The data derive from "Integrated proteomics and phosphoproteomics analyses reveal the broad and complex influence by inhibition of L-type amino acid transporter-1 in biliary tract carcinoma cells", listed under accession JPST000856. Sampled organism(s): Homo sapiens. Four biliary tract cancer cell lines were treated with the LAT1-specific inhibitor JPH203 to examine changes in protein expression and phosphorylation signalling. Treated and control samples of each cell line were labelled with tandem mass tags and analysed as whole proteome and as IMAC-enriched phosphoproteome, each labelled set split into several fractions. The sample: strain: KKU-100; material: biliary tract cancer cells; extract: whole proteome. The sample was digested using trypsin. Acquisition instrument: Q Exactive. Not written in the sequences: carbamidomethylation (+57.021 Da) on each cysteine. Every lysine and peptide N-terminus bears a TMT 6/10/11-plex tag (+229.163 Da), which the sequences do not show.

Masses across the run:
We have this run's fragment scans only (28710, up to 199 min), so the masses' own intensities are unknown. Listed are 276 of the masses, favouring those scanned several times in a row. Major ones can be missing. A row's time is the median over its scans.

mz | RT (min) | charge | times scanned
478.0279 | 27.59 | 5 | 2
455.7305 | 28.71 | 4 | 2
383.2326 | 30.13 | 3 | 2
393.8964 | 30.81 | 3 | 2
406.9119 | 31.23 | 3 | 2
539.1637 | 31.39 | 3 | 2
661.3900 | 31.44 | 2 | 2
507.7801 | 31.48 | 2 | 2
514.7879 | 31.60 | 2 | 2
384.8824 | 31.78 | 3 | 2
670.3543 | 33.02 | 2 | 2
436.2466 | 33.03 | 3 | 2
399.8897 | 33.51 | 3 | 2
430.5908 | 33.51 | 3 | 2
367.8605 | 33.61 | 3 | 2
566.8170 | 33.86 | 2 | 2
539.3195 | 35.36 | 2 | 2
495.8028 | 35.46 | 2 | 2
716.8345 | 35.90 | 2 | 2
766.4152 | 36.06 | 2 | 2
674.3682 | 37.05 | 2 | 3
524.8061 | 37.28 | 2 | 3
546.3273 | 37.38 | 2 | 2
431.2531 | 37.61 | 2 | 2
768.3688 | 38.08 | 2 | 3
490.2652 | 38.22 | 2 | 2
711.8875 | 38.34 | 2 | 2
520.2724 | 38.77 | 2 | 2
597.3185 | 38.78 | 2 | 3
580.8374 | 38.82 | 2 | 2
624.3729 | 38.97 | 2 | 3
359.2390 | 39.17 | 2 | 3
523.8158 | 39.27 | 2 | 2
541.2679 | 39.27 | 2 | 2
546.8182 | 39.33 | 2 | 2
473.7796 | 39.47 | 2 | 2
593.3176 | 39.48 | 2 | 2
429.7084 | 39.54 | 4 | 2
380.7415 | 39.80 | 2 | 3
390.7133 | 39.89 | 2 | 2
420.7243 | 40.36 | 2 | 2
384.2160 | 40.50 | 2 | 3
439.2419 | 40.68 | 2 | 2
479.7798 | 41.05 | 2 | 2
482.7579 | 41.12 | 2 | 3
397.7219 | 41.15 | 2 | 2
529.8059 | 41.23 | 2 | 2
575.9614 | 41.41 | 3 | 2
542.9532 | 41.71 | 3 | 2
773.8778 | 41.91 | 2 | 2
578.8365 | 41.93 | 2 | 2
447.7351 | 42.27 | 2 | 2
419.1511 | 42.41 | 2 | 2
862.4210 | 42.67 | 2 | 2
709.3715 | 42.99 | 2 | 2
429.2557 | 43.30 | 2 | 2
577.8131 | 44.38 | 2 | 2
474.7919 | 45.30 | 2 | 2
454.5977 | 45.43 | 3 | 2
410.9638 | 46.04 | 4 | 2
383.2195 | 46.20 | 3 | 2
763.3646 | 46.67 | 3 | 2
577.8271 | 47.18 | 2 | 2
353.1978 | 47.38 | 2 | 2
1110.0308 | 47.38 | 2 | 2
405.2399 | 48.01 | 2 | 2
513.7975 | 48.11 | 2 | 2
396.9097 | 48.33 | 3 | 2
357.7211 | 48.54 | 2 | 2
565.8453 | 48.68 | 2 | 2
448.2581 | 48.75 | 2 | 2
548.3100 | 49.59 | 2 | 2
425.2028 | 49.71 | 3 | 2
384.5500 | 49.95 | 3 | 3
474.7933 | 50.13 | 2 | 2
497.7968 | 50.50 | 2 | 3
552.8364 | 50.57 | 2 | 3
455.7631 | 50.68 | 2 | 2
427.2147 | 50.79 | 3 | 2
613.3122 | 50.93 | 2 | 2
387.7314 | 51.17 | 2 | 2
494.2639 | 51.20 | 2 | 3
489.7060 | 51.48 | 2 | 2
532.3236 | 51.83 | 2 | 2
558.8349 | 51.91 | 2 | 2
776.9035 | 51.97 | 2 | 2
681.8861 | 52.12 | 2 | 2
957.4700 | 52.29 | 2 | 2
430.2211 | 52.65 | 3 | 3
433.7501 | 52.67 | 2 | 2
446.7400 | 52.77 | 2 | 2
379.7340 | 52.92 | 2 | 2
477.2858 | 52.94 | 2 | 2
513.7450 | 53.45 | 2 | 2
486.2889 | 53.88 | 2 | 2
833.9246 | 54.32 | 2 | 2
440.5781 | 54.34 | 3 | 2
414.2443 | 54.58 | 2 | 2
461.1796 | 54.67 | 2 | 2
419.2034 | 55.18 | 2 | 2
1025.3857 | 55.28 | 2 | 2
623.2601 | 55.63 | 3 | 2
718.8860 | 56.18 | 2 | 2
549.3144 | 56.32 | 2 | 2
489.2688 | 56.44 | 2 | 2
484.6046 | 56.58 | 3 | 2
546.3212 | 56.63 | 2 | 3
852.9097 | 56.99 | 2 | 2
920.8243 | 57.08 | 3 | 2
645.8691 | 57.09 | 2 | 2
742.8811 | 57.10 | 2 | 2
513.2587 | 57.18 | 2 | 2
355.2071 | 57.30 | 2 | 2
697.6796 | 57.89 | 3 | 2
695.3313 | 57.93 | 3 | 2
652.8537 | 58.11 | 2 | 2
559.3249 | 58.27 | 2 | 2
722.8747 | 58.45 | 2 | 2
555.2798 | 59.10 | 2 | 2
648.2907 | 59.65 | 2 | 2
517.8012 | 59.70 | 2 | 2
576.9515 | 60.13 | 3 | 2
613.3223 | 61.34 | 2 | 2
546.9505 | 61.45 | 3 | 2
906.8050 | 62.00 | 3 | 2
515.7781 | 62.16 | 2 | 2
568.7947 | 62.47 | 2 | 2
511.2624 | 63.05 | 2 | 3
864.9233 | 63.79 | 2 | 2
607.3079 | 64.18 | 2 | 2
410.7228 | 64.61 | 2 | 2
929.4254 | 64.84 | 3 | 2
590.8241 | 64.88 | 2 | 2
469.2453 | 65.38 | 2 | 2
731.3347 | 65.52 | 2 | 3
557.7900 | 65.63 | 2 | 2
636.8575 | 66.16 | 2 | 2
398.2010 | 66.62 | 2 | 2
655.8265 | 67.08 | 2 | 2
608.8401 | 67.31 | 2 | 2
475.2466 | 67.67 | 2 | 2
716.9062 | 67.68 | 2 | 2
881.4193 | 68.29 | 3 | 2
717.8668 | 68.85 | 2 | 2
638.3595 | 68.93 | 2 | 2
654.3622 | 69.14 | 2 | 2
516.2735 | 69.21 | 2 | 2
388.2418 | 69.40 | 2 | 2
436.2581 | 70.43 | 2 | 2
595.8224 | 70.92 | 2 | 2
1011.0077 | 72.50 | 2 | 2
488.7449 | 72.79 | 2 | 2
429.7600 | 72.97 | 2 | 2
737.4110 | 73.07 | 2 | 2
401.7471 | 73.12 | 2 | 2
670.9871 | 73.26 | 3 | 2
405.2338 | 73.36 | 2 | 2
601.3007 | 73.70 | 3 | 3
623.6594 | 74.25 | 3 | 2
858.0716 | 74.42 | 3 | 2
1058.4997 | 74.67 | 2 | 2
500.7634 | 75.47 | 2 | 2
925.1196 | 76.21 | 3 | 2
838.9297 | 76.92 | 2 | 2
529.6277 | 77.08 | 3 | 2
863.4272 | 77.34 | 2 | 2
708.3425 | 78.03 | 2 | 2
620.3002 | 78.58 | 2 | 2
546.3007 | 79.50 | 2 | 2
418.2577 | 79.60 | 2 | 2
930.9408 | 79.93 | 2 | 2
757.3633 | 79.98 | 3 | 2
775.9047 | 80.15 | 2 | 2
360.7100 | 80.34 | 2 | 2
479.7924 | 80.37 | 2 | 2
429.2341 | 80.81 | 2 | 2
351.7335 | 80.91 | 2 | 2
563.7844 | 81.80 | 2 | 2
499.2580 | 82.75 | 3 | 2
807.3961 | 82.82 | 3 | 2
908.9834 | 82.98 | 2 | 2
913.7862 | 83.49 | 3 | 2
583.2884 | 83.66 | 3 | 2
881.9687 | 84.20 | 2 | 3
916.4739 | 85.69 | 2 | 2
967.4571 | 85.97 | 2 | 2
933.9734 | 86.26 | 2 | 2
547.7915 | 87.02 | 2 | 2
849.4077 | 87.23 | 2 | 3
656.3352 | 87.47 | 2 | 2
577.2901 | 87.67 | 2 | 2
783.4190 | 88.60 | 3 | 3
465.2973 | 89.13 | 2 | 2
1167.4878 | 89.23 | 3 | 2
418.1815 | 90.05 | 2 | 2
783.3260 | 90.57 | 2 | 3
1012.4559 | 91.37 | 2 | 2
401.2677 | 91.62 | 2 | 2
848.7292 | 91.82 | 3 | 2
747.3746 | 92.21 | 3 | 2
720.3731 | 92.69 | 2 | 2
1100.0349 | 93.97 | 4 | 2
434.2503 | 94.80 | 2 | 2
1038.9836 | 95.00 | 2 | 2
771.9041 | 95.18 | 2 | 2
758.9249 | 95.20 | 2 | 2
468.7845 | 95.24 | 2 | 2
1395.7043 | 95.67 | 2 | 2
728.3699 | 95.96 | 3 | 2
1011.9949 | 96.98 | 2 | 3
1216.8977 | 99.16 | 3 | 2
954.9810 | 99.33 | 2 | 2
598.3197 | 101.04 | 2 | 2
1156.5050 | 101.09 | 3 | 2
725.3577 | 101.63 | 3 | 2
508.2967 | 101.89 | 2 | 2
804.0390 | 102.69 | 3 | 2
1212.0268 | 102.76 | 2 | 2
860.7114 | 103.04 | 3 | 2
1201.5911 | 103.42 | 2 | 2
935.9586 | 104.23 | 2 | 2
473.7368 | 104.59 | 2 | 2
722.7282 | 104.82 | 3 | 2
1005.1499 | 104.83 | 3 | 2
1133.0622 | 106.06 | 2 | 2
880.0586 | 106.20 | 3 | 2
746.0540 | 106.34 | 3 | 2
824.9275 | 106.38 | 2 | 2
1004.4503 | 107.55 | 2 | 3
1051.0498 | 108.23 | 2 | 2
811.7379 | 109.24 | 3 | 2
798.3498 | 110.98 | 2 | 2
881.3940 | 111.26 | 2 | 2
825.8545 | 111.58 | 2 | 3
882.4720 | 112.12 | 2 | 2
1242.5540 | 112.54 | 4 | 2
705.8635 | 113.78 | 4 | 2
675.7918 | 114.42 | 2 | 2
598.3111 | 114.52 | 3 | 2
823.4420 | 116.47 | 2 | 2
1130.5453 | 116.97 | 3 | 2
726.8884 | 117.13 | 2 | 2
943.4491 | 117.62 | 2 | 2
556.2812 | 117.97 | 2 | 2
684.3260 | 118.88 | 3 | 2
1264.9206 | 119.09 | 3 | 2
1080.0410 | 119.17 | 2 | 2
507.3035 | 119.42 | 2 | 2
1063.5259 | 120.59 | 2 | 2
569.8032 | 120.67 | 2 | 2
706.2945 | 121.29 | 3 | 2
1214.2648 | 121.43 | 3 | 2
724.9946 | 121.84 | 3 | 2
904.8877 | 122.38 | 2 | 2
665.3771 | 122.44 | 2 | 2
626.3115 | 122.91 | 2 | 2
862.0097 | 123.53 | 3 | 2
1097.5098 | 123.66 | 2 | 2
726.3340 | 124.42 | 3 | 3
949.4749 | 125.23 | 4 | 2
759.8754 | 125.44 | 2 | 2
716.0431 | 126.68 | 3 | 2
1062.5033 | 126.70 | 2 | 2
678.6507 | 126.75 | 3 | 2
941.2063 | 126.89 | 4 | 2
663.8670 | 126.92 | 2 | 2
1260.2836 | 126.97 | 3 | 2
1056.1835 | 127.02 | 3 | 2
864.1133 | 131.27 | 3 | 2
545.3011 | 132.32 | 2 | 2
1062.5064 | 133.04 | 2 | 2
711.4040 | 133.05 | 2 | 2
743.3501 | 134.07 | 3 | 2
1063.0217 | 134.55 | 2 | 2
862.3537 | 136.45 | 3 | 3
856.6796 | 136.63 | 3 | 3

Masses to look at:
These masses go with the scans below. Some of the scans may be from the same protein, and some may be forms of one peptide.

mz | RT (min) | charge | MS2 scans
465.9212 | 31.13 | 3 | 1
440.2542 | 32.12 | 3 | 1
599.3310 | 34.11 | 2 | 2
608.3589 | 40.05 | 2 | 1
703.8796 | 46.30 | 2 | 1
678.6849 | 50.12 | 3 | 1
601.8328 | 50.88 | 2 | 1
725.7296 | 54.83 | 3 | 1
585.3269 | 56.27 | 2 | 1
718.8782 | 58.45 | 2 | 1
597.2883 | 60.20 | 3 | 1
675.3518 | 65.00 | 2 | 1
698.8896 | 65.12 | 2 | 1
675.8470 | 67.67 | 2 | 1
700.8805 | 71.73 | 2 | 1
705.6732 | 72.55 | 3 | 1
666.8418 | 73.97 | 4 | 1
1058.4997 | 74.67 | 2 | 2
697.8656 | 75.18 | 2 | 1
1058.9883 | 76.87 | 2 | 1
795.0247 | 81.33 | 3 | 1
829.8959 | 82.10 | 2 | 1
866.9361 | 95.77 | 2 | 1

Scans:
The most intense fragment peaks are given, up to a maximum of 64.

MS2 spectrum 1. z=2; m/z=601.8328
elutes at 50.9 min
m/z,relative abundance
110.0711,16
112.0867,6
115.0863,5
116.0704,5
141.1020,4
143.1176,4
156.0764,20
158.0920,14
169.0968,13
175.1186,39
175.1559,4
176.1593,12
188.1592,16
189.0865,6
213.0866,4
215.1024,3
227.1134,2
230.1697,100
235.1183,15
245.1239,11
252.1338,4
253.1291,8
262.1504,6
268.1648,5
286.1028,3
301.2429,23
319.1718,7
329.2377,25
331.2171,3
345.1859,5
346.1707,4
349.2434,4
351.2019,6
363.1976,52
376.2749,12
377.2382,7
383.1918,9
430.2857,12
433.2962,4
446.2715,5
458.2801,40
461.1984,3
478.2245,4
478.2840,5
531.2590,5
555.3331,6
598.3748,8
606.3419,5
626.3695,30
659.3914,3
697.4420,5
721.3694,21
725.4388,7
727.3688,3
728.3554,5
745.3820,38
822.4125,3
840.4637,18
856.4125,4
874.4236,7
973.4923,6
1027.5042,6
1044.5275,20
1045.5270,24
Ions assigned:
- cleaved tag, 230.1697
- y3, 363.1976
- b2, 458.2801
- y1, 175.1186
- y7, 745.3820
- b4, 626.3695
- b1, 329.2377
- a1, 301.2429
- b6, 840.4637
- y1-17, 158.0920
- int. PA, 169.0968
- a2, 430.2857
- y2-17, 245.1239
- int. PAVD, 383.1918
- a4, 598.3748
- y8, 874.4236
- b5, 725.4388
- y2, 262.1504
- int. TS, 189.0865
- imm R-17, 112.0867
- b3, 555.3331
- y3-18, 345.1859
- a5, 697.4420
- int. PAV, 268.1648
- y7-17, 728.3554
- int. PA-28, 141.1020
- y4, 478.2245
- y3-17, 346.1707
- y8-18, 856.4125
- y4-17, 461.1984
- int. VD, 215.1024
- y7-18, 727.3688
Putative peptide: VEPAVDTSR [0.99]

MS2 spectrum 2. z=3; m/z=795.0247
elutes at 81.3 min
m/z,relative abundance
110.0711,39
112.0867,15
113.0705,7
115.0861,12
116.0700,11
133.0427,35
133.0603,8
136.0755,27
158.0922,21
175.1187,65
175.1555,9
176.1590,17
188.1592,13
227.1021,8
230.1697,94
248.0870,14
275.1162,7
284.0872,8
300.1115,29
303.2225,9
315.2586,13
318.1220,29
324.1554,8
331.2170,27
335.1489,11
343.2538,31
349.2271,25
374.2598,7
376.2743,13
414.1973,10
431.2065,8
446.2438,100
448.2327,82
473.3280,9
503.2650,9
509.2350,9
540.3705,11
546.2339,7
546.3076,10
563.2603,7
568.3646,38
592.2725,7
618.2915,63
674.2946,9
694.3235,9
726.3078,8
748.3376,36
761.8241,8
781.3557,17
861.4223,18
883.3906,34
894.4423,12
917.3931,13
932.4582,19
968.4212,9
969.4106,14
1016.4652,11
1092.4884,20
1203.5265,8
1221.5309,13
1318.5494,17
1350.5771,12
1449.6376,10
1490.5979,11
Ions assigned:
- b2, 446.2438
- cleaved tag, 230.1697
- y3, 448.2327
- y1, 175.1187
- b4, 618.2915
- y6, 748.3376
- imm C(cam), 133.0427
- y14^2+, 883.3906
- y2-17, 318.1220
- b1, 331.2170
- y1-17, 158.0922
- y9, 1092.4884
- y8, 932.4582
- y7, 861.4223
- imm R-17, 112.0867
- y16^2+, 969.4106
- b6-17, 917.3931
- y10, 1221.5309
- y11, 1350.5771
- y2, 335.1489
- b7-17, 1016.4652
- y12, 1449.6376
- int. LGQD, 414.1973
- b3, 503.2650
- y5-17, 674.2946
- a1, 303.2225
- b15^2+, 968.4212
- y3-17, 431.2065
- b10^2+, 726.3078
- b11^2+, 761.8241
- y10-18, 1203.5265
- y4-17, 546.2339
- y4, 563.2603
Putative peptide: TN[+0.9840]GDCRVEECALGQDLCR [0.99]

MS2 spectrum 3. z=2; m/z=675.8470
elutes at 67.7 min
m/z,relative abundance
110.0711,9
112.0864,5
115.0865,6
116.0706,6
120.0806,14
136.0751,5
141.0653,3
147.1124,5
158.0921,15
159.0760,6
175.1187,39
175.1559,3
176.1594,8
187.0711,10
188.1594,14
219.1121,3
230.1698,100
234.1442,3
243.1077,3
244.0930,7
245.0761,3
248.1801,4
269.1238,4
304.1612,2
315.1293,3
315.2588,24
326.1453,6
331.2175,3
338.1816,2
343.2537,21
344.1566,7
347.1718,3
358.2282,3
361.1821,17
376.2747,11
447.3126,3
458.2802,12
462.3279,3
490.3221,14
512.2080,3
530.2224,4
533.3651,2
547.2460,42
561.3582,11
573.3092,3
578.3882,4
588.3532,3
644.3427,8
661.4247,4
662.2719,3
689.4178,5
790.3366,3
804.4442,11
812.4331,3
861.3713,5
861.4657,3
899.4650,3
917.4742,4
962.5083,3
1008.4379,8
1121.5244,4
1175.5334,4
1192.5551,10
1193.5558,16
Ions assigned:
- cleaved tag, 230.1698
- y5, 547.2460
- y1, 175.1187
- a1, 315.2588
- b1, 343.2537
- y3, 361.1821
- y1-17, 158.0921
- b2, 490.3221
- imm F, 120.0806
- b3, 561.3582
- b5, 804.4442
- int. GE, 187.0711
- y9, 1008.4379
- y3-17, 344.1566
- int. QD, 244.0930
- int. GE-28, 159.0760
- b4, 689.4178
- imm R-17, 112.0864
- y8, 861.3713
- a4, 661.4247
- y5-17, 530.2224
- int. FAQ, 347.1718
- int. FA, 219.1121
- b6, 861.4657
- y6, 662.2719
- a2, 462.3279
- int. AQD, 315.1293
- y7, 790.3366
- a3, 533.3651
- y2, 304.1612
Putative peptide: IFAQDGEGQ[+0.9840]R [0.99]

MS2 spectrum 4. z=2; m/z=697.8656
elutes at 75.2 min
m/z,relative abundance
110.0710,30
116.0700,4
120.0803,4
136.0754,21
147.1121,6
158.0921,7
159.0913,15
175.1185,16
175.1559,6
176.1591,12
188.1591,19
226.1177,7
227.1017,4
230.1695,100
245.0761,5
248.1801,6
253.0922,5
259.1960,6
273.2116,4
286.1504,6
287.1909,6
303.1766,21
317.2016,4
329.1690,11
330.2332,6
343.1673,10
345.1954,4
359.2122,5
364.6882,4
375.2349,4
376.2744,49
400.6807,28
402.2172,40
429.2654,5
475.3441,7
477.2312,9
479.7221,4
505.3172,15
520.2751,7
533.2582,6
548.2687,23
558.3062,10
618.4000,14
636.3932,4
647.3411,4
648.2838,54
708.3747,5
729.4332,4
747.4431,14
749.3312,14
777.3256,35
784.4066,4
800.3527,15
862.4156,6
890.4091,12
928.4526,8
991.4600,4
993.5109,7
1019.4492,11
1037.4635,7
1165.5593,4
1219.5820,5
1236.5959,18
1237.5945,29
Ions assigned:
- cleaved tag, 230.1695
- b4, 648.2838
- y1, 376.2744
- b2, 402.2172
- b5, 777.3256
- y2, 505.3172
- y3, 618.4000
- a5, 749.3312
- y4, 747.4431
- b6, 890.4091
- b7, 1019.4492
- y6, 993.5109
- b1, 287.1909
- b3, 533.2582
- a1, 259.1960
- a6, 862.4156
- a7, 991.4600
- y4-18, 729.4332
Putative peptide: GDMDELEK [0.99]

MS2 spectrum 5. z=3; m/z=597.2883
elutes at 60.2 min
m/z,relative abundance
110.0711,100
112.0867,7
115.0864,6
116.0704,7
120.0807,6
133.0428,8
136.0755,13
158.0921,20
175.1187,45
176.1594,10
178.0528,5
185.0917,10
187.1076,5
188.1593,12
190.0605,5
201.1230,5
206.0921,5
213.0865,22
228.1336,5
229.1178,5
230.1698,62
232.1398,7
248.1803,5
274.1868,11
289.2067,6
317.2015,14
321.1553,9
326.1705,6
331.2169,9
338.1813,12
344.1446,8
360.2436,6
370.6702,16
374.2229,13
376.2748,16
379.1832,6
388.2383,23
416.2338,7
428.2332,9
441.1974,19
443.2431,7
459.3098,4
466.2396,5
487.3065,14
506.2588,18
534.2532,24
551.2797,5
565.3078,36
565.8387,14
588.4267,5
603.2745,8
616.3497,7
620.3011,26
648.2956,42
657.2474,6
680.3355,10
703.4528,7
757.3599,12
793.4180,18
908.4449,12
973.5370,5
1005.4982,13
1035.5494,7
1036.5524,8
Ions assigned:
- imm H, 110.0711
- cleaved tag, 230.1698
- y1, 175.1187
- b4, 648.2956
- y4, 565.3078
- a4, 620.3011
- b3, 534.2532
- int. PD, 213.0865
- y1-17, 158.0921
- int. PDLD, 441.1974
- y6, 793.4180
- a3, 506.2588
- b1, 317.2015
- y8, 1005.4982
- imm Y, 136.0755
- b2, 374.2229
- y7, 908.4449
- y2, 338.1813
- int. PD-28, 185.0917
- y5, 680.3355
- y2-17, 321.1553
- imm C(cam), 133.0428
- int. DLD, 344.1446
- imm R-17, 112.0867
- int. PDL, 326.1705
- a1, 289.2067
- int. DL-28, 201.1230
- int. DL, 229.1178
- int. VQ, 228.1336
- y3, 466.2396
Putative peptide: SGCNHPDLDVQYR [0.99]

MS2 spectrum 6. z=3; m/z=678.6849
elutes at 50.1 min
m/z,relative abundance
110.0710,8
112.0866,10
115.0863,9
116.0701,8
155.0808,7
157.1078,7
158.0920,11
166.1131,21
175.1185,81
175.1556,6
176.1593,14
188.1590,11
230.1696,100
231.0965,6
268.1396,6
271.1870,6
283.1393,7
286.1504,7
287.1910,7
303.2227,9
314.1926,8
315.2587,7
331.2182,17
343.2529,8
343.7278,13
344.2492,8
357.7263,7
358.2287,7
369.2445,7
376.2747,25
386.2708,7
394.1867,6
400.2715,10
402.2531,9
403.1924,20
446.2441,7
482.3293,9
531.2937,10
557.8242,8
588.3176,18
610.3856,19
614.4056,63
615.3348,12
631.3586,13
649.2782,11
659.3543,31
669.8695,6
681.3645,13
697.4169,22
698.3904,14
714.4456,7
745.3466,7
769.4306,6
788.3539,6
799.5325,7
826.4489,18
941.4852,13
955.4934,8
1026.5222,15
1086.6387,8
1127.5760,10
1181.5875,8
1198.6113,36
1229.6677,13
Ions assigned:
- cleaved tag, 230.1696
- y1, 175.1185
- b4-17, 697.4169
- y2^2+, 166.1131
- y6^2+, 403.1924
- b3-17, 610.3856
- y2, 331.2182
- b9, 1229.6677
- b9^2+, 615.3348
- y1-17, 158.0920
- imm R-17, 112.0866
- b2-17, 482.3293
- y2-17, 314.1926
- b8^2+, 557.8242
- y3, 446.2441
- b4, 714.4456
- y1-18, 157.1078
- b1, 386.2708
- b4^2+, 357.7263
- y6-17, 788.3539
- y6-18^2+, 394.1867
Putative peptide: RLQSIGTEN[+0.9840]TEEN[+0.9840]RR [0.99]

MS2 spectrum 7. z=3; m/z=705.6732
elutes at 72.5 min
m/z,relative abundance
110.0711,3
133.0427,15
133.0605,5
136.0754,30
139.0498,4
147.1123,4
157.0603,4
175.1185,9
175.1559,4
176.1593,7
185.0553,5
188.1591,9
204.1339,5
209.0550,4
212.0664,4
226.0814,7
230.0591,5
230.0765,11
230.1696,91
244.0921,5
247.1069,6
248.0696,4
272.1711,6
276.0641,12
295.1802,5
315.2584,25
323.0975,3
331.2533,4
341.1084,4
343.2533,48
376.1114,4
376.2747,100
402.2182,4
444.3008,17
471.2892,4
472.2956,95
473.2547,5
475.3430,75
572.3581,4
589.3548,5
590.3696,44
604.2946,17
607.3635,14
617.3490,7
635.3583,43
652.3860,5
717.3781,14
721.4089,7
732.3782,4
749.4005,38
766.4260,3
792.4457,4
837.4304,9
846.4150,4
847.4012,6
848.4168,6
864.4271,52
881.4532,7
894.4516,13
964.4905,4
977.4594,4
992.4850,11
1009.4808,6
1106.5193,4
Ions assigned:
- y1, 376.2747
- b2, 472.2956
- cleaved tag, 230.1696
- y2, 475.3430
- b5, 864.4271
- b1, 343.2533
- y3, 590.3696
- b3, 635.3583
- b4, 749.4005
- imm Y, 136.0754
- a1, 315.2584
- a2, 444.3008
- imm C(cam), 133.0427
- a3, 607.3635
- y6, 894.4516
- int. CD, 276.0641
- int. ND, 230.0765
- b6, 992.4850
- y5, 837.4304
- a4, 721.4089
- b3-18, 617.3490
- b5-17, 847.4012
- y7, 1009.4808
- int. DQ, 244.0921
- int. SC-18, 230.0591
- int. SC, 248.0696
- b4-17, 732.3782
- a6, 964.4905
- y3-18, 572.3581
- b7, 1106.5193
- b5-18, 846.4150
Putative peptide: IEYNDQNDGSCDVK [0.99]

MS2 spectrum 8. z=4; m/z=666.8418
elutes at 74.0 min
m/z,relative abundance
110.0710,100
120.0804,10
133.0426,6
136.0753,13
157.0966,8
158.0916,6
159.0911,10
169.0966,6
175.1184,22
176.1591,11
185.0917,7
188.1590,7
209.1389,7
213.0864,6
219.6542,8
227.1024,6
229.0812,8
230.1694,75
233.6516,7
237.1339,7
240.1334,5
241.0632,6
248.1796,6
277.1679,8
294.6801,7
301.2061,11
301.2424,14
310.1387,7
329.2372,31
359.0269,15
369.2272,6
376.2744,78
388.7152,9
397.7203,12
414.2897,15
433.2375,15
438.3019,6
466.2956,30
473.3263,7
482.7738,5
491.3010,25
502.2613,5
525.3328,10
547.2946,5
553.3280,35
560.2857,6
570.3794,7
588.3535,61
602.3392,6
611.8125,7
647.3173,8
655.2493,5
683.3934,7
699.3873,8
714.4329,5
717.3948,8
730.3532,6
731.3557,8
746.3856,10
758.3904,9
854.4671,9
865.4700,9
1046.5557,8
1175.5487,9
Ions assigned:
- imm H, 110.0710
- y1, 376.2744
- cleaved tag, 230.1694
- y3, 588.3535
- b3, 553.3280
- b1, 329.2372
- b2, 466.2956
- y2, 491.3010
- b7^2+, 433.2375
- a1, 301.2424
- b6^2+, 397.7203
- a3, 525.3328
- b7, 865.4700
- b6-18^2+, 388.7152
- y4, 717.3948
- y4-18, 699.3873
- y7, 1046.5557
- int. SP-28, 157.0966
- b3^2+, 277.1679
- b2^2+, 233.6516
- y3^2+, 294.6801
- b10^2+, 611.8125
- int. HV-28, 209.1389
- int. HV, 237.1339
- int. SP, 185.0917
- int. EP, 227.1024
- imm C(cam), 133.0426
- int. PD, 213.0864
- a2, 438.3019
- b9^2+, 547.2946
- b8^2+, 482.7738
Putative peptide: VHSPSGAVEECHVSELEPDK [0.99]

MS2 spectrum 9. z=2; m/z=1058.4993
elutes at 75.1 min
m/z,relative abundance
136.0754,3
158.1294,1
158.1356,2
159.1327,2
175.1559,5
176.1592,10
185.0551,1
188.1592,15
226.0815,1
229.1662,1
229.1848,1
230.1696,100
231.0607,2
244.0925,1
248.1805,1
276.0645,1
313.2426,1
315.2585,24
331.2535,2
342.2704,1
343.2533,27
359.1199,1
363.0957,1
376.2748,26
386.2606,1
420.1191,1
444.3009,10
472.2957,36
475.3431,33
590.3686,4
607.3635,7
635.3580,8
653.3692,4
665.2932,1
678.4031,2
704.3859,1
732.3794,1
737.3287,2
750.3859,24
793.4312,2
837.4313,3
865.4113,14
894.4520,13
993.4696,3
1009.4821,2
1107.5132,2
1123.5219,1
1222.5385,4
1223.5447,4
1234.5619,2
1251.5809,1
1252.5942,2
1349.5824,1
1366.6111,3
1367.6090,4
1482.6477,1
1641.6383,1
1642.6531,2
Against scan 7, the neutral mass is about 0.99 Da heavier. The peaks in common include that scan's b2, b3, y1, y2, y3, y5, y6 and y7. Moved by the same mass: that scan's b4 to 750.3859, b5 to 865.4113, b6 to 993.4696, b7 to 1107.5132.
Ions assigned:
- cleaved tag, 230.1696
- b2, 472.2957
- y2, 475.3431
- b1, 343.2533
- y1, 376.2748
- b4, 750.3859
- a1, 315.2585
- b5, 865.4113
- y6, 894.4520
- a2, 444.3009
- b3, 635.3580
- a3, 607.3635
- b8 13C, 1223.5447
- b8, 1222.5385
- y3, 590.3686
- imm Y, 136.0754
- b6, 993.4696
- y5, 837.4313
- y7, 1009.4821
- y9-17, 1234.5619
- b7, 1107.5132
- b12 13C, 1642.6531
- y9 13C, 1252.5942
- int. N[+0.9840]D, 231.0607
- b4-18, 732.3794
- int. N[+0.9840]DQ, 359.1199
- y8, 1123.5219
- int. DGSC, 420.1191
- int. SCD, 363.0957
- y9, 1251.5809
- int. CD, 276.0645
- b12, 1641.6383
- int. DQ, 244.0925
Putative peptide: IEYN[+0.9840]DQNDGSCDVK [0.95]

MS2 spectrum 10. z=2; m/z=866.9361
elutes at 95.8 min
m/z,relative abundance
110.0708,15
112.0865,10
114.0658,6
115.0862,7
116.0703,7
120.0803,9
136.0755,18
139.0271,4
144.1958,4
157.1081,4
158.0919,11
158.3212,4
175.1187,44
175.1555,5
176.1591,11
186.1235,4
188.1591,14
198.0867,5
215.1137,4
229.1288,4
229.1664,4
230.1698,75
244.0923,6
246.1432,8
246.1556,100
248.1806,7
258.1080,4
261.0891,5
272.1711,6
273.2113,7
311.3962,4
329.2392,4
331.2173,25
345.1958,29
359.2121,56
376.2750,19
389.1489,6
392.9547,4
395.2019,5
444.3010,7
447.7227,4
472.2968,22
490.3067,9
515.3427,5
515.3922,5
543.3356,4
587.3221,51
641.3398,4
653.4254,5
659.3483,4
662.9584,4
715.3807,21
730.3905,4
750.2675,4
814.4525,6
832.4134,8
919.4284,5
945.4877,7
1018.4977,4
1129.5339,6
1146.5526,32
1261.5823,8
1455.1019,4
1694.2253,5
Ions assigned:
- y2, 246.1556
- cleaved tag, 230.1698
- b1, 359.2121
- b3, 587.3221
- y1, 175.1187
- y10, 1146.5526
- a1, 331.2173
- b2, 472.2968
- b4, 715.3807
- y1-17, 158.0919
- imm R-17, 112.0865
- y11, 1261.5823
- b6, 945.4877
- a2, 444.3010
- y10-17, 1129.5339
- b5, 814.4525
- int. MEQ, 389.1489
- int. N[+0.9840]Q, 244.0923
- int. ME, 261.0891
- y8, 919.4284
- int. EQ, 258.1080
- y6, 659.3483
- y9, 1018.4977
- y2-17, 229.1288
- y1-18, 157.1081
- y6-18, 641.3398
Putative peptide: ELN[+0.9840]QVMEQLGDAR [0.90]

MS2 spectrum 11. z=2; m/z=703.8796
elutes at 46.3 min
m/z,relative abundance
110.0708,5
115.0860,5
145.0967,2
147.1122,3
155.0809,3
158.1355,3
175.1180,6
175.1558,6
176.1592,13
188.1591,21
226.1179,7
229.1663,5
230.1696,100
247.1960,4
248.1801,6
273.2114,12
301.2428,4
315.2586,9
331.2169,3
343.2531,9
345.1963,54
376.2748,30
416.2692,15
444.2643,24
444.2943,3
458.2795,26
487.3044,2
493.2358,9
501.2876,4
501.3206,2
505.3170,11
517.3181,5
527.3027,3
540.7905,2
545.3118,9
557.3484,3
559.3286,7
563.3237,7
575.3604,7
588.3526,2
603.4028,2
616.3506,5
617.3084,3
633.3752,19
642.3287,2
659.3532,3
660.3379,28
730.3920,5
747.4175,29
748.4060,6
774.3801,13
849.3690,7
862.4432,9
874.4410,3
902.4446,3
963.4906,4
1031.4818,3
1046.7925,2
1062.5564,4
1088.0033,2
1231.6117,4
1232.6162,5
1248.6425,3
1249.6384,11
Ions assigned:
- cleaved tag, 230.1696
- b1, 345.1963
- y1, 376.2748
- y4, 747.4175
- b4, 660.3379
- b2, 444.2643
- y3, 633.3752
- a2, 416.2692
- b5, 774.3801
- y2, 505.3170
- y5, 862.4432
- b3, 545.3118
- a3, 517.3181
- y3-17, 616.3506
- y4-17, 730.3920
- y7, 1062.5564
- y6, 963.4906
- b3-18, 527.3027
- b6, 902.4446
- a6, 874.4410
- b7, 1031.4818
- y2-18, 487.3044
- b4-18, 642.3287
Putative peptide: DVTN[+0.9840]NQEK [0.98]

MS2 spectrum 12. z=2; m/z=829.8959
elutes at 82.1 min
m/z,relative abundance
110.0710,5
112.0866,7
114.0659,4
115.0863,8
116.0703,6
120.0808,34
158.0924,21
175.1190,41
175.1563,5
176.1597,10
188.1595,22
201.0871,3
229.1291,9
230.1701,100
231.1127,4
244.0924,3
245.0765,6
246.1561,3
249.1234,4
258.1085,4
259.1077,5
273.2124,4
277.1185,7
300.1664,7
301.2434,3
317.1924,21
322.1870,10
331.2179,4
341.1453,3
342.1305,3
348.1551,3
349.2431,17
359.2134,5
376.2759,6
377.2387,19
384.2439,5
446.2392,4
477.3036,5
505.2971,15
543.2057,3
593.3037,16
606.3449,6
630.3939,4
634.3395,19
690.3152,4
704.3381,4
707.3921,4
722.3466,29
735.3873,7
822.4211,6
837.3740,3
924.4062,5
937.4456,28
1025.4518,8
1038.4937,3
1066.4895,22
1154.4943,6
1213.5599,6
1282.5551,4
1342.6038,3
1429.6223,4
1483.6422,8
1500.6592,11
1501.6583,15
Ions assigned:
- cleaved tag, 230.1701
- y1, 175.1190
- imm F, 120.0808
- y6, 722.3466
- b6, 937.4456
- b7, 1066.4895
- y3, 317.1924
- y1-17, 158.0924
- b3, 634.3395
- b1, 377.2387
- a1, 349.2431
- y5, 593.3037
- b2, 505.2971
- y2-17, 229.1291
- y9, 1025.4518
- b4, 735.3873
- int. EF, 277.1185
- y3-17, 300.1664
- imm R-17, 112.0866
- a3, 606.3449
- int. DE, 245.0765
- b5, 822.4211
- b8, 1213.5599
- y10, 1154.4943
- a2, 477.3036
- y8, 924.4062
- int. EF-18, 259.1077
- int. EF-28, 249.1234
- int. QE, 258.1085
- y4, 446.2392
- y11, 1282.5551
- a4, 707.3921
- y6-18, 704.3381
- y2, 246.1561
- int. FEA, 348.1551
- y7, 837.3740
- b9, 1342.6038
- int. EA, 201.0871
- a7, 1038.4937
Putative peptide: FQETSDEFEAAR [0.99]

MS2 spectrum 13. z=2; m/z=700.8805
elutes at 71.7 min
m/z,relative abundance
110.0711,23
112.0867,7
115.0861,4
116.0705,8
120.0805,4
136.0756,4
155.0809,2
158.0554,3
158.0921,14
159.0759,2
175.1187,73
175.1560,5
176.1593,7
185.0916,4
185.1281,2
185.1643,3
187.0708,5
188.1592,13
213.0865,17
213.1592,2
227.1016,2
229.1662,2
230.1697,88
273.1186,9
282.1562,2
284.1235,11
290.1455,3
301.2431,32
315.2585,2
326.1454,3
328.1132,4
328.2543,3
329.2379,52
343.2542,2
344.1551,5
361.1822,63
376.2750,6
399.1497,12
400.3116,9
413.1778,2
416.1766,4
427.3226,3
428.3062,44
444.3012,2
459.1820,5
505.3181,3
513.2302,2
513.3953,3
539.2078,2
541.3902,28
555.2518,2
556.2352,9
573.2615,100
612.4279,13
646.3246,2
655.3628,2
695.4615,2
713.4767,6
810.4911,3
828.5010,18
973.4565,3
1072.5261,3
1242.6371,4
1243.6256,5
Ions assigned:
- y5, 573.2615
- cleaved tag, 230.1697
- y1, 175.1187
- y3, 361.1822
- b1, 329.2379
- b2, 428.3062
- a1, 301.2431
- b3, 541.3902
- b6, 828.5010
- int. DP, 213.0865
- y1-17, 158.0921
- b4, 612.4279
- int. DPDA, 399.1497
- int. PDA, 284.1235
- y5-17, 556.2352
- y2-17, 273.1186
- a2, 400.3116
- imm R-17, 112.0867
- b5, 713.4767
- y4-17, 459.1820
- int. DA, 187.0708
- y3-17, 344.1551
- int. DP-28, 185.0916
- int. DPD, 328.1132
- y10, 1072.5261
- y9, 973.4565
- a3, 513.3953
- b6-18, 810.4911
- int. VL-28, 185.1643
- y2, 290.1455
- y5-18, 555.2518
- int. DA-28, 159.0759
- int. VL, 213.1592
- b5-18, 695.4615
- int. LA, 185.1281
Putative peptide: VVLATDPDADR [0.99]

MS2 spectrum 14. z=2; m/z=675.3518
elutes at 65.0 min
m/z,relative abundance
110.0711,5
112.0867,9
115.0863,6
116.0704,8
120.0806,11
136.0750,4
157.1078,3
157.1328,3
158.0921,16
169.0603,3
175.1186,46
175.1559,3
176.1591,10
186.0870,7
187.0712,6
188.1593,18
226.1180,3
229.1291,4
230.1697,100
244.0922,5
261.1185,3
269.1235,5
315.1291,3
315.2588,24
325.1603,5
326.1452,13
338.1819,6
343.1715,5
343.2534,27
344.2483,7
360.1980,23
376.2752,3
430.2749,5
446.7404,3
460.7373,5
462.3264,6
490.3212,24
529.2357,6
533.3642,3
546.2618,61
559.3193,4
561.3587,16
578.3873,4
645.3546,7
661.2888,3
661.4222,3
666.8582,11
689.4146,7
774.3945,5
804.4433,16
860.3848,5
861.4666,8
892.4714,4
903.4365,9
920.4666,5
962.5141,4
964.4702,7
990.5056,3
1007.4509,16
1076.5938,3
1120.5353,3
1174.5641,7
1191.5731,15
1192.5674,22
Against scan 3, this peptide measures about 0.99 Da lighter. The peaks in common include that scan's b1, b2, b3, b4, b5, b6 and y1. Moved by the same mass: scan 3's y3 to 360.1980, y5 to 546.2618, y6 to 661.2888, y8 to 860.3848, y9 to 1007.4509.
Ions assigned:
- cleaved tag, 230.1697
- y5, 546.2618
- y1, 175.1186
- b1, 343.2534
- a1, 315.2588
- b2, 490.3212
- y3, 360.1980
- y9, 1007.4509
- b5, 804.4433
- y1-17, 158.0921
- b3, 561.3587
- imm F, 120.0806
- imm R-17, 112.0867
- b6, 861.4666
- int. GQ, 186.0870
- b4, 689.4146
- int. GE, 187.0712
- a2, 462.3264
- y5-17, 529.2357
- int. QD, 244.0922
- y8, 860.3848
- y3-17, 343.1715
- a7, 962.5141
- int. GE-18, 169.0603
- b7, 990.5056
- a3, 533.3642
- y6, 661.2888
- a4, 661.4222
- y1-18, 157.1078
- int. AQD, 315.1291
Putative peptide: IFAQDGEGQR [0.99]

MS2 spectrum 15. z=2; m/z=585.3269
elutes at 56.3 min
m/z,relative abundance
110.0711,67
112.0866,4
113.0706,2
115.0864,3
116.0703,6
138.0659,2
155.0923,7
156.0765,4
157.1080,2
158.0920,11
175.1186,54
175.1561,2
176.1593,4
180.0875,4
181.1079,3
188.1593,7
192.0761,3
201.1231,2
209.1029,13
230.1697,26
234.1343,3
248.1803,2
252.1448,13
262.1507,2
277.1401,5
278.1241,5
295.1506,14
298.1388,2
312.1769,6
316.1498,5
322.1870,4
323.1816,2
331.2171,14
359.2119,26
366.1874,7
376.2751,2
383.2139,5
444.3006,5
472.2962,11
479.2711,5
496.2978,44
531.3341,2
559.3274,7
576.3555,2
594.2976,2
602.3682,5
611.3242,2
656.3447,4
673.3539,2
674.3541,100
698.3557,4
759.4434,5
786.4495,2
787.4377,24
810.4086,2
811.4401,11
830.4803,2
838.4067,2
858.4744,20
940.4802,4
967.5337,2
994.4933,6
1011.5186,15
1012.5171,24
Ions assigned:
- b4, 674.3541
- imm H, 110.0711
- y1, 175.1186
- y4, 496.2978
- cleaved tag, 230.1697
- b1, 359.2119
- b5, 787.4377
- b6, 858.4744
- y2-17, 295.1506
- a1, 331.2171
- int. AH, 209.1029
- y1-17, 158.0920
- y7, 811.4401
- b2, 472.2962
- y3-17, 366.1874
- b3, 559.3274
- y2, 312.1769
- a2, 444.3006
- y4-17, 479.2711
- int. LSD, 316.1498
- y3, 383.2139
- a5, 759.4434
- int. IAH, 322.1870
- b4-18, 656.3447
- y6, 698.3557
- imm R-17, 112.0866
- int. AH-28, 181.1079
- a6, 830.4803
- y5-17, 594.2976
- int. LSD-18, 298.1388
- y5, 611.3242
- y1-18, 157.1080
- a3, 531.3341
- int. LS, 201.1231
Putative peptide: ELSDIAHR [0.99]

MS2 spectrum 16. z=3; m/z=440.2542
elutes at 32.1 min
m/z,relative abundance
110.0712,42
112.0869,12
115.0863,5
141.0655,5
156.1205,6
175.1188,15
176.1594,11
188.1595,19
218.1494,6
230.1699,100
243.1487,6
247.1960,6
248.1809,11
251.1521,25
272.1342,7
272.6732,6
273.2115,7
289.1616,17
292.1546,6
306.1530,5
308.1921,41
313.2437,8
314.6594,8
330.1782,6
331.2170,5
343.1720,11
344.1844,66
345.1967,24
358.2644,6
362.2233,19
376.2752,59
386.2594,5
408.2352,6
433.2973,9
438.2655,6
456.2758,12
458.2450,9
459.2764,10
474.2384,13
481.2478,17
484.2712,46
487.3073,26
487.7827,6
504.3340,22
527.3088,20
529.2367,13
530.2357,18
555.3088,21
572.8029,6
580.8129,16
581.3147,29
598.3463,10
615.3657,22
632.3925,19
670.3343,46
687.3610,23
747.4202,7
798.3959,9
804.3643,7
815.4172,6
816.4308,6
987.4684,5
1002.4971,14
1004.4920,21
Ions assigned:
- cleaved tag, 230.1699
- b4^2+, 344.1844
- y1, 376.2752
- b4-17, 670.3343
- b2-17, 484.2712
- y2-17, 487.3073
- b2^2+, 251.1521
- b1, 345.1967
- b4, 687.3610
- y2, 504.3340
- y3-17, 615.3657
- b3-17, 555.3088
- y3, 632.3925
- imm R-17, 112.0869
- int. RAD, 343.1720
- b5-17, 798.3959
- y4, 747.4202
- y1-18, 358.2644
- b5, 815.4172
- y6^2+, 487.7827
Putative peptide: DRADQQK [0.99]

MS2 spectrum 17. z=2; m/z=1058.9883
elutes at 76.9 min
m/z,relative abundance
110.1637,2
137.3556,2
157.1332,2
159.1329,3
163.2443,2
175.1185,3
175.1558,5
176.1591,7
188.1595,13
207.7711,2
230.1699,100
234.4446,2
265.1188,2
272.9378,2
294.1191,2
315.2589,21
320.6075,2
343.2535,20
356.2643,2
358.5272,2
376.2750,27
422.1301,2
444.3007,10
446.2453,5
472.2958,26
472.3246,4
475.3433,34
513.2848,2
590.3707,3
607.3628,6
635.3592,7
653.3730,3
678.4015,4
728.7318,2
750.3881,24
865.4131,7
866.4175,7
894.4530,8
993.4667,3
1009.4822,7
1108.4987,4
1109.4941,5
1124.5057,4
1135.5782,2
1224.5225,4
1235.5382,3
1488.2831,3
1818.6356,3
Compared with scan 9, the neutral mass is about 0.98 Da heavier. Recurring here: scan 9's b4, b5, b6, y1, y2, y3, y6 and y7. Shifted by that mass: that scan's b7 to 1108.4987, y8 to 1124.5057.
Ions assigned:
- cleaved tag, 230.1699
- y2, 475.3433
- y1, 376.2750
- b2, 472.2958
- b4, 750.3881
- a1, 315.2589
- b1, 343.2535
- a2, 444.3007
- y6, 894.4530
- b5 13C, 866.4175
- b3, 635.3592
- y7, 1009.4822
- b5, 865.4131
- a3, 607.3628
- b7 13C, 1109.4941
- y8, 1124.5057
- b7, 1108.4987
- b6, 993.4667
- y9-17, 1235.5382
- y3, 590.3707
Putative peptide: IEYN[+0.9840]DQN[+0.9840]DGSCDVK [0.95]

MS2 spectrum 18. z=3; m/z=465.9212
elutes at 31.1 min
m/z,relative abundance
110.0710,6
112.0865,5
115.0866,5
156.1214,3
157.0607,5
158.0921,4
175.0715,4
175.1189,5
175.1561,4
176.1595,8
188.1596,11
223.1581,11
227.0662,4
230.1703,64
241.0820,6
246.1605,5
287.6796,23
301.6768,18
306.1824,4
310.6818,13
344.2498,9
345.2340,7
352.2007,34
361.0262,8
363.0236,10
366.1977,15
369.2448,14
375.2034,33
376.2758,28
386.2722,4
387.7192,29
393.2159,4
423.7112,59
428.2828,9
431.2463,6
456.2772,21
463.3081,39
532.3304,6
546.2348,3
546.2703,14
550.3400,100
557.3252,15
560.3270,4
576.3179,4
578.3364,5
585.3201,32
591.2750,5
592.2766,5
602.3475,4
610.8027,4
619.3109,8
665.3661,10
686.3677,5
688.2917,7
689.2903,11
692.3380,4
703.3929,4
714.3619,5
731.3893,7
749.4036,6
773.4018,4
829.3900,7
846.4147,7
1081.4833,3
Ions assigned:
- y3, 550.3400
- cleaved tag, 230.1703
- b5^2+, 423.7112
- y2, 463.3081
- b3-17, 585.3201
- y1, 376.2758
- b2-17, 456.2772
- b3^2+, 301.6768
- b4^2+, 366.1977
- y4, 665.3661
- b4, 731.3893
- b5, 846.4147
- b5-17, 829.3900
- y3-18, 532.3304
- imm R-17, 112.0865
- b4-17, 714.3619
- int. SS-18, 157.0607
- a4, 703.3929
- int. SS, 175.0715
- b3, 602.3475
- b1, 386.2722
Putative peptide: RSEEN[+0.9840]SSK [0.99]

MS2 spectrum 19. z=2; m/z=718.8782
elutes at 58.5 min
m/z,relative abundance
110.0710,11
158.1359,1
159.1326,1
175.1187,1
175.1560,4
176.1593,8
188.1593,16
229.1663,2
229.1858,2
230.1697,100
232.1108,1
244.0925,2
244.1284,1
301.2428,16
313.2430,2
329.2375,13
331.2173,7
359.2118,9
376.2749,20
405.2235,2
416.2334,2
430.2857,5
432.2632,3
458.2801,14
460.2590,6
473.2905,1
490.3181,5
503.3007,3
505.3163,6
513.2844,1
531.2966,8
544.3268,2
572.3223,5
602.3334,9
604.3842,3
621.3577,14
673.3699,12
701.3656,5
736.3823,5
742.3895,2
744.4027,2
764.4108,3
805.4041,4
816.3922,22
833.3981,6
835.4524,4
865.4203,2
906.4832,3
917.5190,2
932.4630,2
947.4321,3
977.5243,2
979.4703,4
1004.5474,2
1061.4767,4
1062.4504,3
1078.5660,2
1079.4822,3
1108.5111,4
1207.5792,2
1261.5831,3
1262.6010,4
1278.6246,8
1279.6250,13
Ions assigned:
- cleaved tag, 230.1697
- b5, 816.3922
- y1, 376.2749
- a1, 301.2428
- b2, 458.2801
- y3, 621.3577
- b1, 329.2375
- a4, 673.3699
- y2, 490.3181
- b4, 701.3656
- b3, 572.3223
- y4, 736.3823
- a2, 430.2857
- y6, 979.4703
- y7, 1108.5111
- b7, 1061.4767
- b6, 947.4321
- a3, 544.3268
- y5, 865.4203
- y2-17, 473.2905
Putative peptide: VENEDMNK [0.99]

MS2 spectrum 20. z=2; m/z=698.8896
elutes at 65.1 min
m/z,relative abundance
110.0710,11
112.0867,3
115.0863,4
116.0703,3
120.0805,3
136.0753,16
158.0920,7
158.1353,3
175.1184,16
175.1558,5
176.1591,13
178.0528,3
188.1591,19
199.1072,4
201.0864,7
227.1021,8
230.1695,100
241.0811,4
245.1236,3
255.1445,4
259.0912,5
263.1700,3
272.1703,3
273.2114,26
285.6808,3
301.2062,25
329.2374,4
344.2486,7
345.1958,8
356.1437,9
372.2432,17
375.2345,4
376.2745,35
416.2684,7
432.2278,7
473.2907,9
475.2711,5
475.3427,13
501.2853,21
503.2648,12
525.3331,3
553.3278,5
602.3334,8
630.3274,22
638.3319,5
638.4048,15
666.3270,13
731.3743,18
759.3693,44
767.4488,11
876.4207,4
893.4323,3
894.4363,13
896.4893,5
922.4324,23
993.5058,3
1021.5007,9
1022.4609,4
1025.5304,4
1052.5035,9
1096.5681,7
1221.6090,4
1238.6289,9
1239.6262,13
Ions assigned:
- cleaved tag, 230.1695
- b5, 759.3693
- y1, 376.2745
- a1, 273.2114
- b1, 301.2062
- b6, 922.4324
- b4, 630.3274
- b3, 501.2853
- a5, 731.3743
- b2, 372.2432
- imm Y, 136.0753
- y3, 638.4048
- y2, 475.3427
- a6, 894.4363
- y4, 767.4488
- a3, 473.2907
- b7, 1021.5007
- a4, 602.3334
- a2, 344.2486
- y7, 1096.5681
- int. AQ[+0.9840], 201.0864
- y5, 896.4893
- int. Q[+0.9840]E, 259.0912
- y6, 1025.5304
- int. Q[+0.9840]E-18, 241.0811
- a7, 993.5058
Putative peptide: AAQ[+0.9840]EEYVK [0.99]

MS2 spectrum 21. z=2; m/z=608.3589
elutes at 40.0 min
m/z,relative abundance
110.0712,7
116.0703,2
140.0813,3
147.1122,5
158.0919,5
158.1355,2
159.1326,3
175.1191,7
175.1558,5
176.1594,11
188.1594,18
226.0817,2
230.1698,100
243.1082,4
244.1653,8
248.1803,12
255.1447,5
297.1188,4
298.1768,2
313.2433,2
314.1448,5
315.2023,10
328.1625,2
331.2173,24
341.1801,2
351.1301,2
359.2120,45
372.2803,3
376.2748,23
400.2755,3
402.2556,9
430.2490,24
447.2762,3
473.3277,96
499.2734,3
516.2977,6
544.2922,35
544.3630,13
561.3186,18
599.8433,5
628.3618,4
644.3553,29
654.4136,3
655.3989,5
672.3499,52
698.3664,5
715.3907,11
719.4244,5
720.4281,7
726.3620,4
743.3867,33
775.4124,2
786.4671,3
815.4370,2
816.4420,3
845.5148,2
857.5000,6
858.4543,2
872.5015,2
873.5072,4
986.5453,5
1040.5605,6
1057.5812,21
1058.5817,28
Ions assigned:
- cleaved tag, 230.1698
- y2, 473.3277
- b4, 672.3499
- b1, 359.2120
- b3, 544.2922
- b5, 743.3867
- a4, 644.3553
- a1, 331.2173
- b2, 430.2490
- y1, 376.2748
- y3, 544.3630
- a5, 715.3907
- a2, 402.2556
- a3, 516.2977
- y6, 857.5000
- y4-17, 655.3989
- precursor-17^2+, 599.8433
- int. ANQ, 314.1448
- int. NQ, 243.1082
- b5-17, 726.3620
- y5, 786.4671
- y4-18, 654.4136
Putative peptide: EANQAPK [0.99]

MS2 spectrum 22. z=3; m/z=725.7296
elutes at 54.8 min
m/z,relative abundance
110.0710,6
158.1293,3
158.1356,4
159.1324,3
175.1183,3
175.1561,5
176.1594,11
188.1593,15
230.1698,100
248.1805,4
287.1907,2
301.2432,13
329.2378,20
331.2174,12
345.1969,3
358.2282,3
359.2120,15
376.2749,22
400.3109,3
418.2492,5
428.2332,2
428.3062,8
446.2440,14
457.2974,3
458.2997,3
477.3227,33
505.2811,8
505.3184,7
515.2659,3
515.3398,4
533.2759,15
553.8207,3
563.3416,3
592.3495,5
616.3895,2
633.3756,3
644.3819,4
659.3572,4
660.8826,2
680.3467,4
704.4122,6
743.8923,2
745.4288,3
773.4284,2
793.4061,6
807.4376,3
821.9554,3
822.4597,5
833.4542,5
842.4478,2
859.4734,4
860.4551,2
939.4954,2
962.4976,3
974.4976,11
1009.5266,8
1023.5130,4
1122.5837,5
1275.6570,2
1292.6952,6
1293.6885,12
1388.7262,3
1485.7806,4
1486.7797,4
Ions assigned:
- cleaved tag, 230.1698
- y1, 376.2749
- b1, 359.2120
- b3, 533.2759
- b2, 446.2440
- a1, 331.2174
- a3, 505.2811
- y2, 505.3184
- y4, 704.4122
- y10^2+ 13C, 822.4597
- y5, 833.4542
- a2, 418.2492
- y6, 962.4976
- b3-18, 515.2659
- y10^2+, 821.9554
- y3, 633.3756
- b2-18, 428.2332
- int. PPEKEE, 939.4954
- int. PEKEE, 842.4478
- y9^2+, 773.4284
Putative peptide: ESSPPEKEEAQEK [0.99]
Further peaks fit a co-eluting peptide: VVSETNDTK/2 at m/z 725.91, with b2 428.3062, y2 477.3227, b3 515.3398, y3 592.3495, b4 644.3819, b5 745.4288, y5 807.4376, b6 859.4734, b7 974.4976, y7 1023.5130, y8 1122.5837

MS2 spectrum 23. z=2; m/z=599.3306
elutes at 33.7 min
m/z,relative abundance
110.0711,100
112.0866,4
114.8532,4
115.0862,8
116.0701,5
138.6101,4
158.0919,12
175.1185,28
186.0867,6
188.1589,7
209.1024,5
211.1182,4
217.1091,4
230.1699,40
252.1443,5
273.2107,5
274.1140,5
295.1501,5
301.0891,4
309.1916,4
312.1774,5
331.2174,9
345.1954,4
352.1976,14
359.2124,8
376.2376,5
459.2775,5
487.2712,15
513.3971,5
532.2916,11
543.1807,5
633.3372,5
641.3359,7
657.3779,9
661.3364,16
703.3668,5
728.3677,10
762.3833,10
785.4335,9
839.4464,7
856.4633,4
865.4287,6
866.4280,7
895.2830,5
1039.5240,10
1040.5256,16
Ions assigned:
- imm H, 110.0711
- cleaved tag, 230.1699
- y1, 175.1185
- b2, 487.2712
- y1-17, 158.0919
- b5, 785.4335
- a1, 331.2174
- b4, 657.3779
- b1, 359.2124
- y7, 839.4464
- int. GQ, 186.0867
- y2, 312.1774
- a2, 459.2775
- y2-17, 295.1501
- imm R-17, 112.0866
Putative peptide: EQIGQTHR [0.98]

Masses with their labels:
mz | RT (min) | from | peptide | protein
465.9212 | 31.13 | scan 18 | RSEEN[+0.9840]SSK | DTWD1
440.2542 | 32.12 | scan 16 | DRADQQK | WASHC5
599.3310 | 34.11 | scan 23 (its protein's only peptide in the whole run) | EQIGQTHR | MED25 (rests on one peptide)
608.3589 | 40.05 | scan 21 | EANQAPK | LRRC59
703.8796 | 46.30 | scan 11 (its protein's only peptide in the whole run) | DVTN[+0.9840]NQEK | DIS3 (rests on one peptide)
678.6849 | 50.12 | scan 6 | RLQSIGTEN[+0.9840]TEEN[+0.9840]RR | ALDOA
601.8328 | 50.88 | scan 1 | VEPAVDTSR | FLNB
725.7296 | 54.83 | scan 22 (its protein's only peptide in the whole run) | ESSPPEKEEAQEK | DNAJC16 (rests on one peptide)
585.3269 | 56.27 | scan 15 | ELSDIAHR | ALDOA
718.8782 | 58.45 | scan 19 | VENEDMNK | SEPTIN2
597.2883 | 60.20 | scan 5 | SGCNHPDLDVQYR | PLAUR
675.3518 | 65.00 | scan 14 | IFAQDGEGQR | FLNB
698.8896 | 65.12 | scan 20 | AAQ[+0.9840]EEYVK | ALDOA
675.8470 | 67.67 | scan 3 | IFAQDGEGQ[+0.9840]R | FLNB
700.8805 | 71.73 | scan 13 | VVLATDPDADR | PGM2L1
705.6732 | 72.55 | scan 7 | IEYNDQNDGSCDVK | FLNB
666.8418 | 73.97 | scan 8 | VHSPSGAVEECHVSELEPDK | FLNB
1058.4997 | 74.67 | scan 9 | IEYN[+0.9840]DQNDGSCDVK | FLNB
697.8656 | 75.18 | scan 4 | GDMDELEK | SMC1A
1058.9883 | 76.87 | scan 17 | IEYN[+0.9840]DQN[+0.9840]DGSCDVK | FLNB
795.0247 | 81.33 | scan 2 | TN[+0.9840]GDCRVEECALGQDLCR | PLAUR
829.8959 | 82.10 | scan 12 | FQETSDEFEAAR | SMC1A
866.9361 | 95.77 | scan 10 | ELN[+0.9840]QVMEQLGDAR | SMC1A

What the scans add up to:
- Scans 1, 3, 7, 8, 9, 14 and 17: 4 peptides of Filamin-B (FLNB, O75369). These scans cover residues 594-607, 682-691, 1222-1230 and 2323-2342 of its 2602 residues.
- Scans 2 and 5: 2 peptides of Urokinase plasminogen activator surface receptor (PLAUR, Q03405). These scans cover residues 30-47 and 291-303 of its 335 residues.
- Scans 4, 10 and 12: 3 peptides of Structural maintenance of chromosomes protein 1A (SMC1A, Q14683). These scans cover residues 331-338, 476-488 and 1038-1049 of its 1233 residues.
- Scans 6, 15 and 20: 3 peptides of Fructose-bisphosphate aldolase A (ALDOA, P04075). These scans cover residues 15-22, 43-57 and 323-330 of its 364 residues.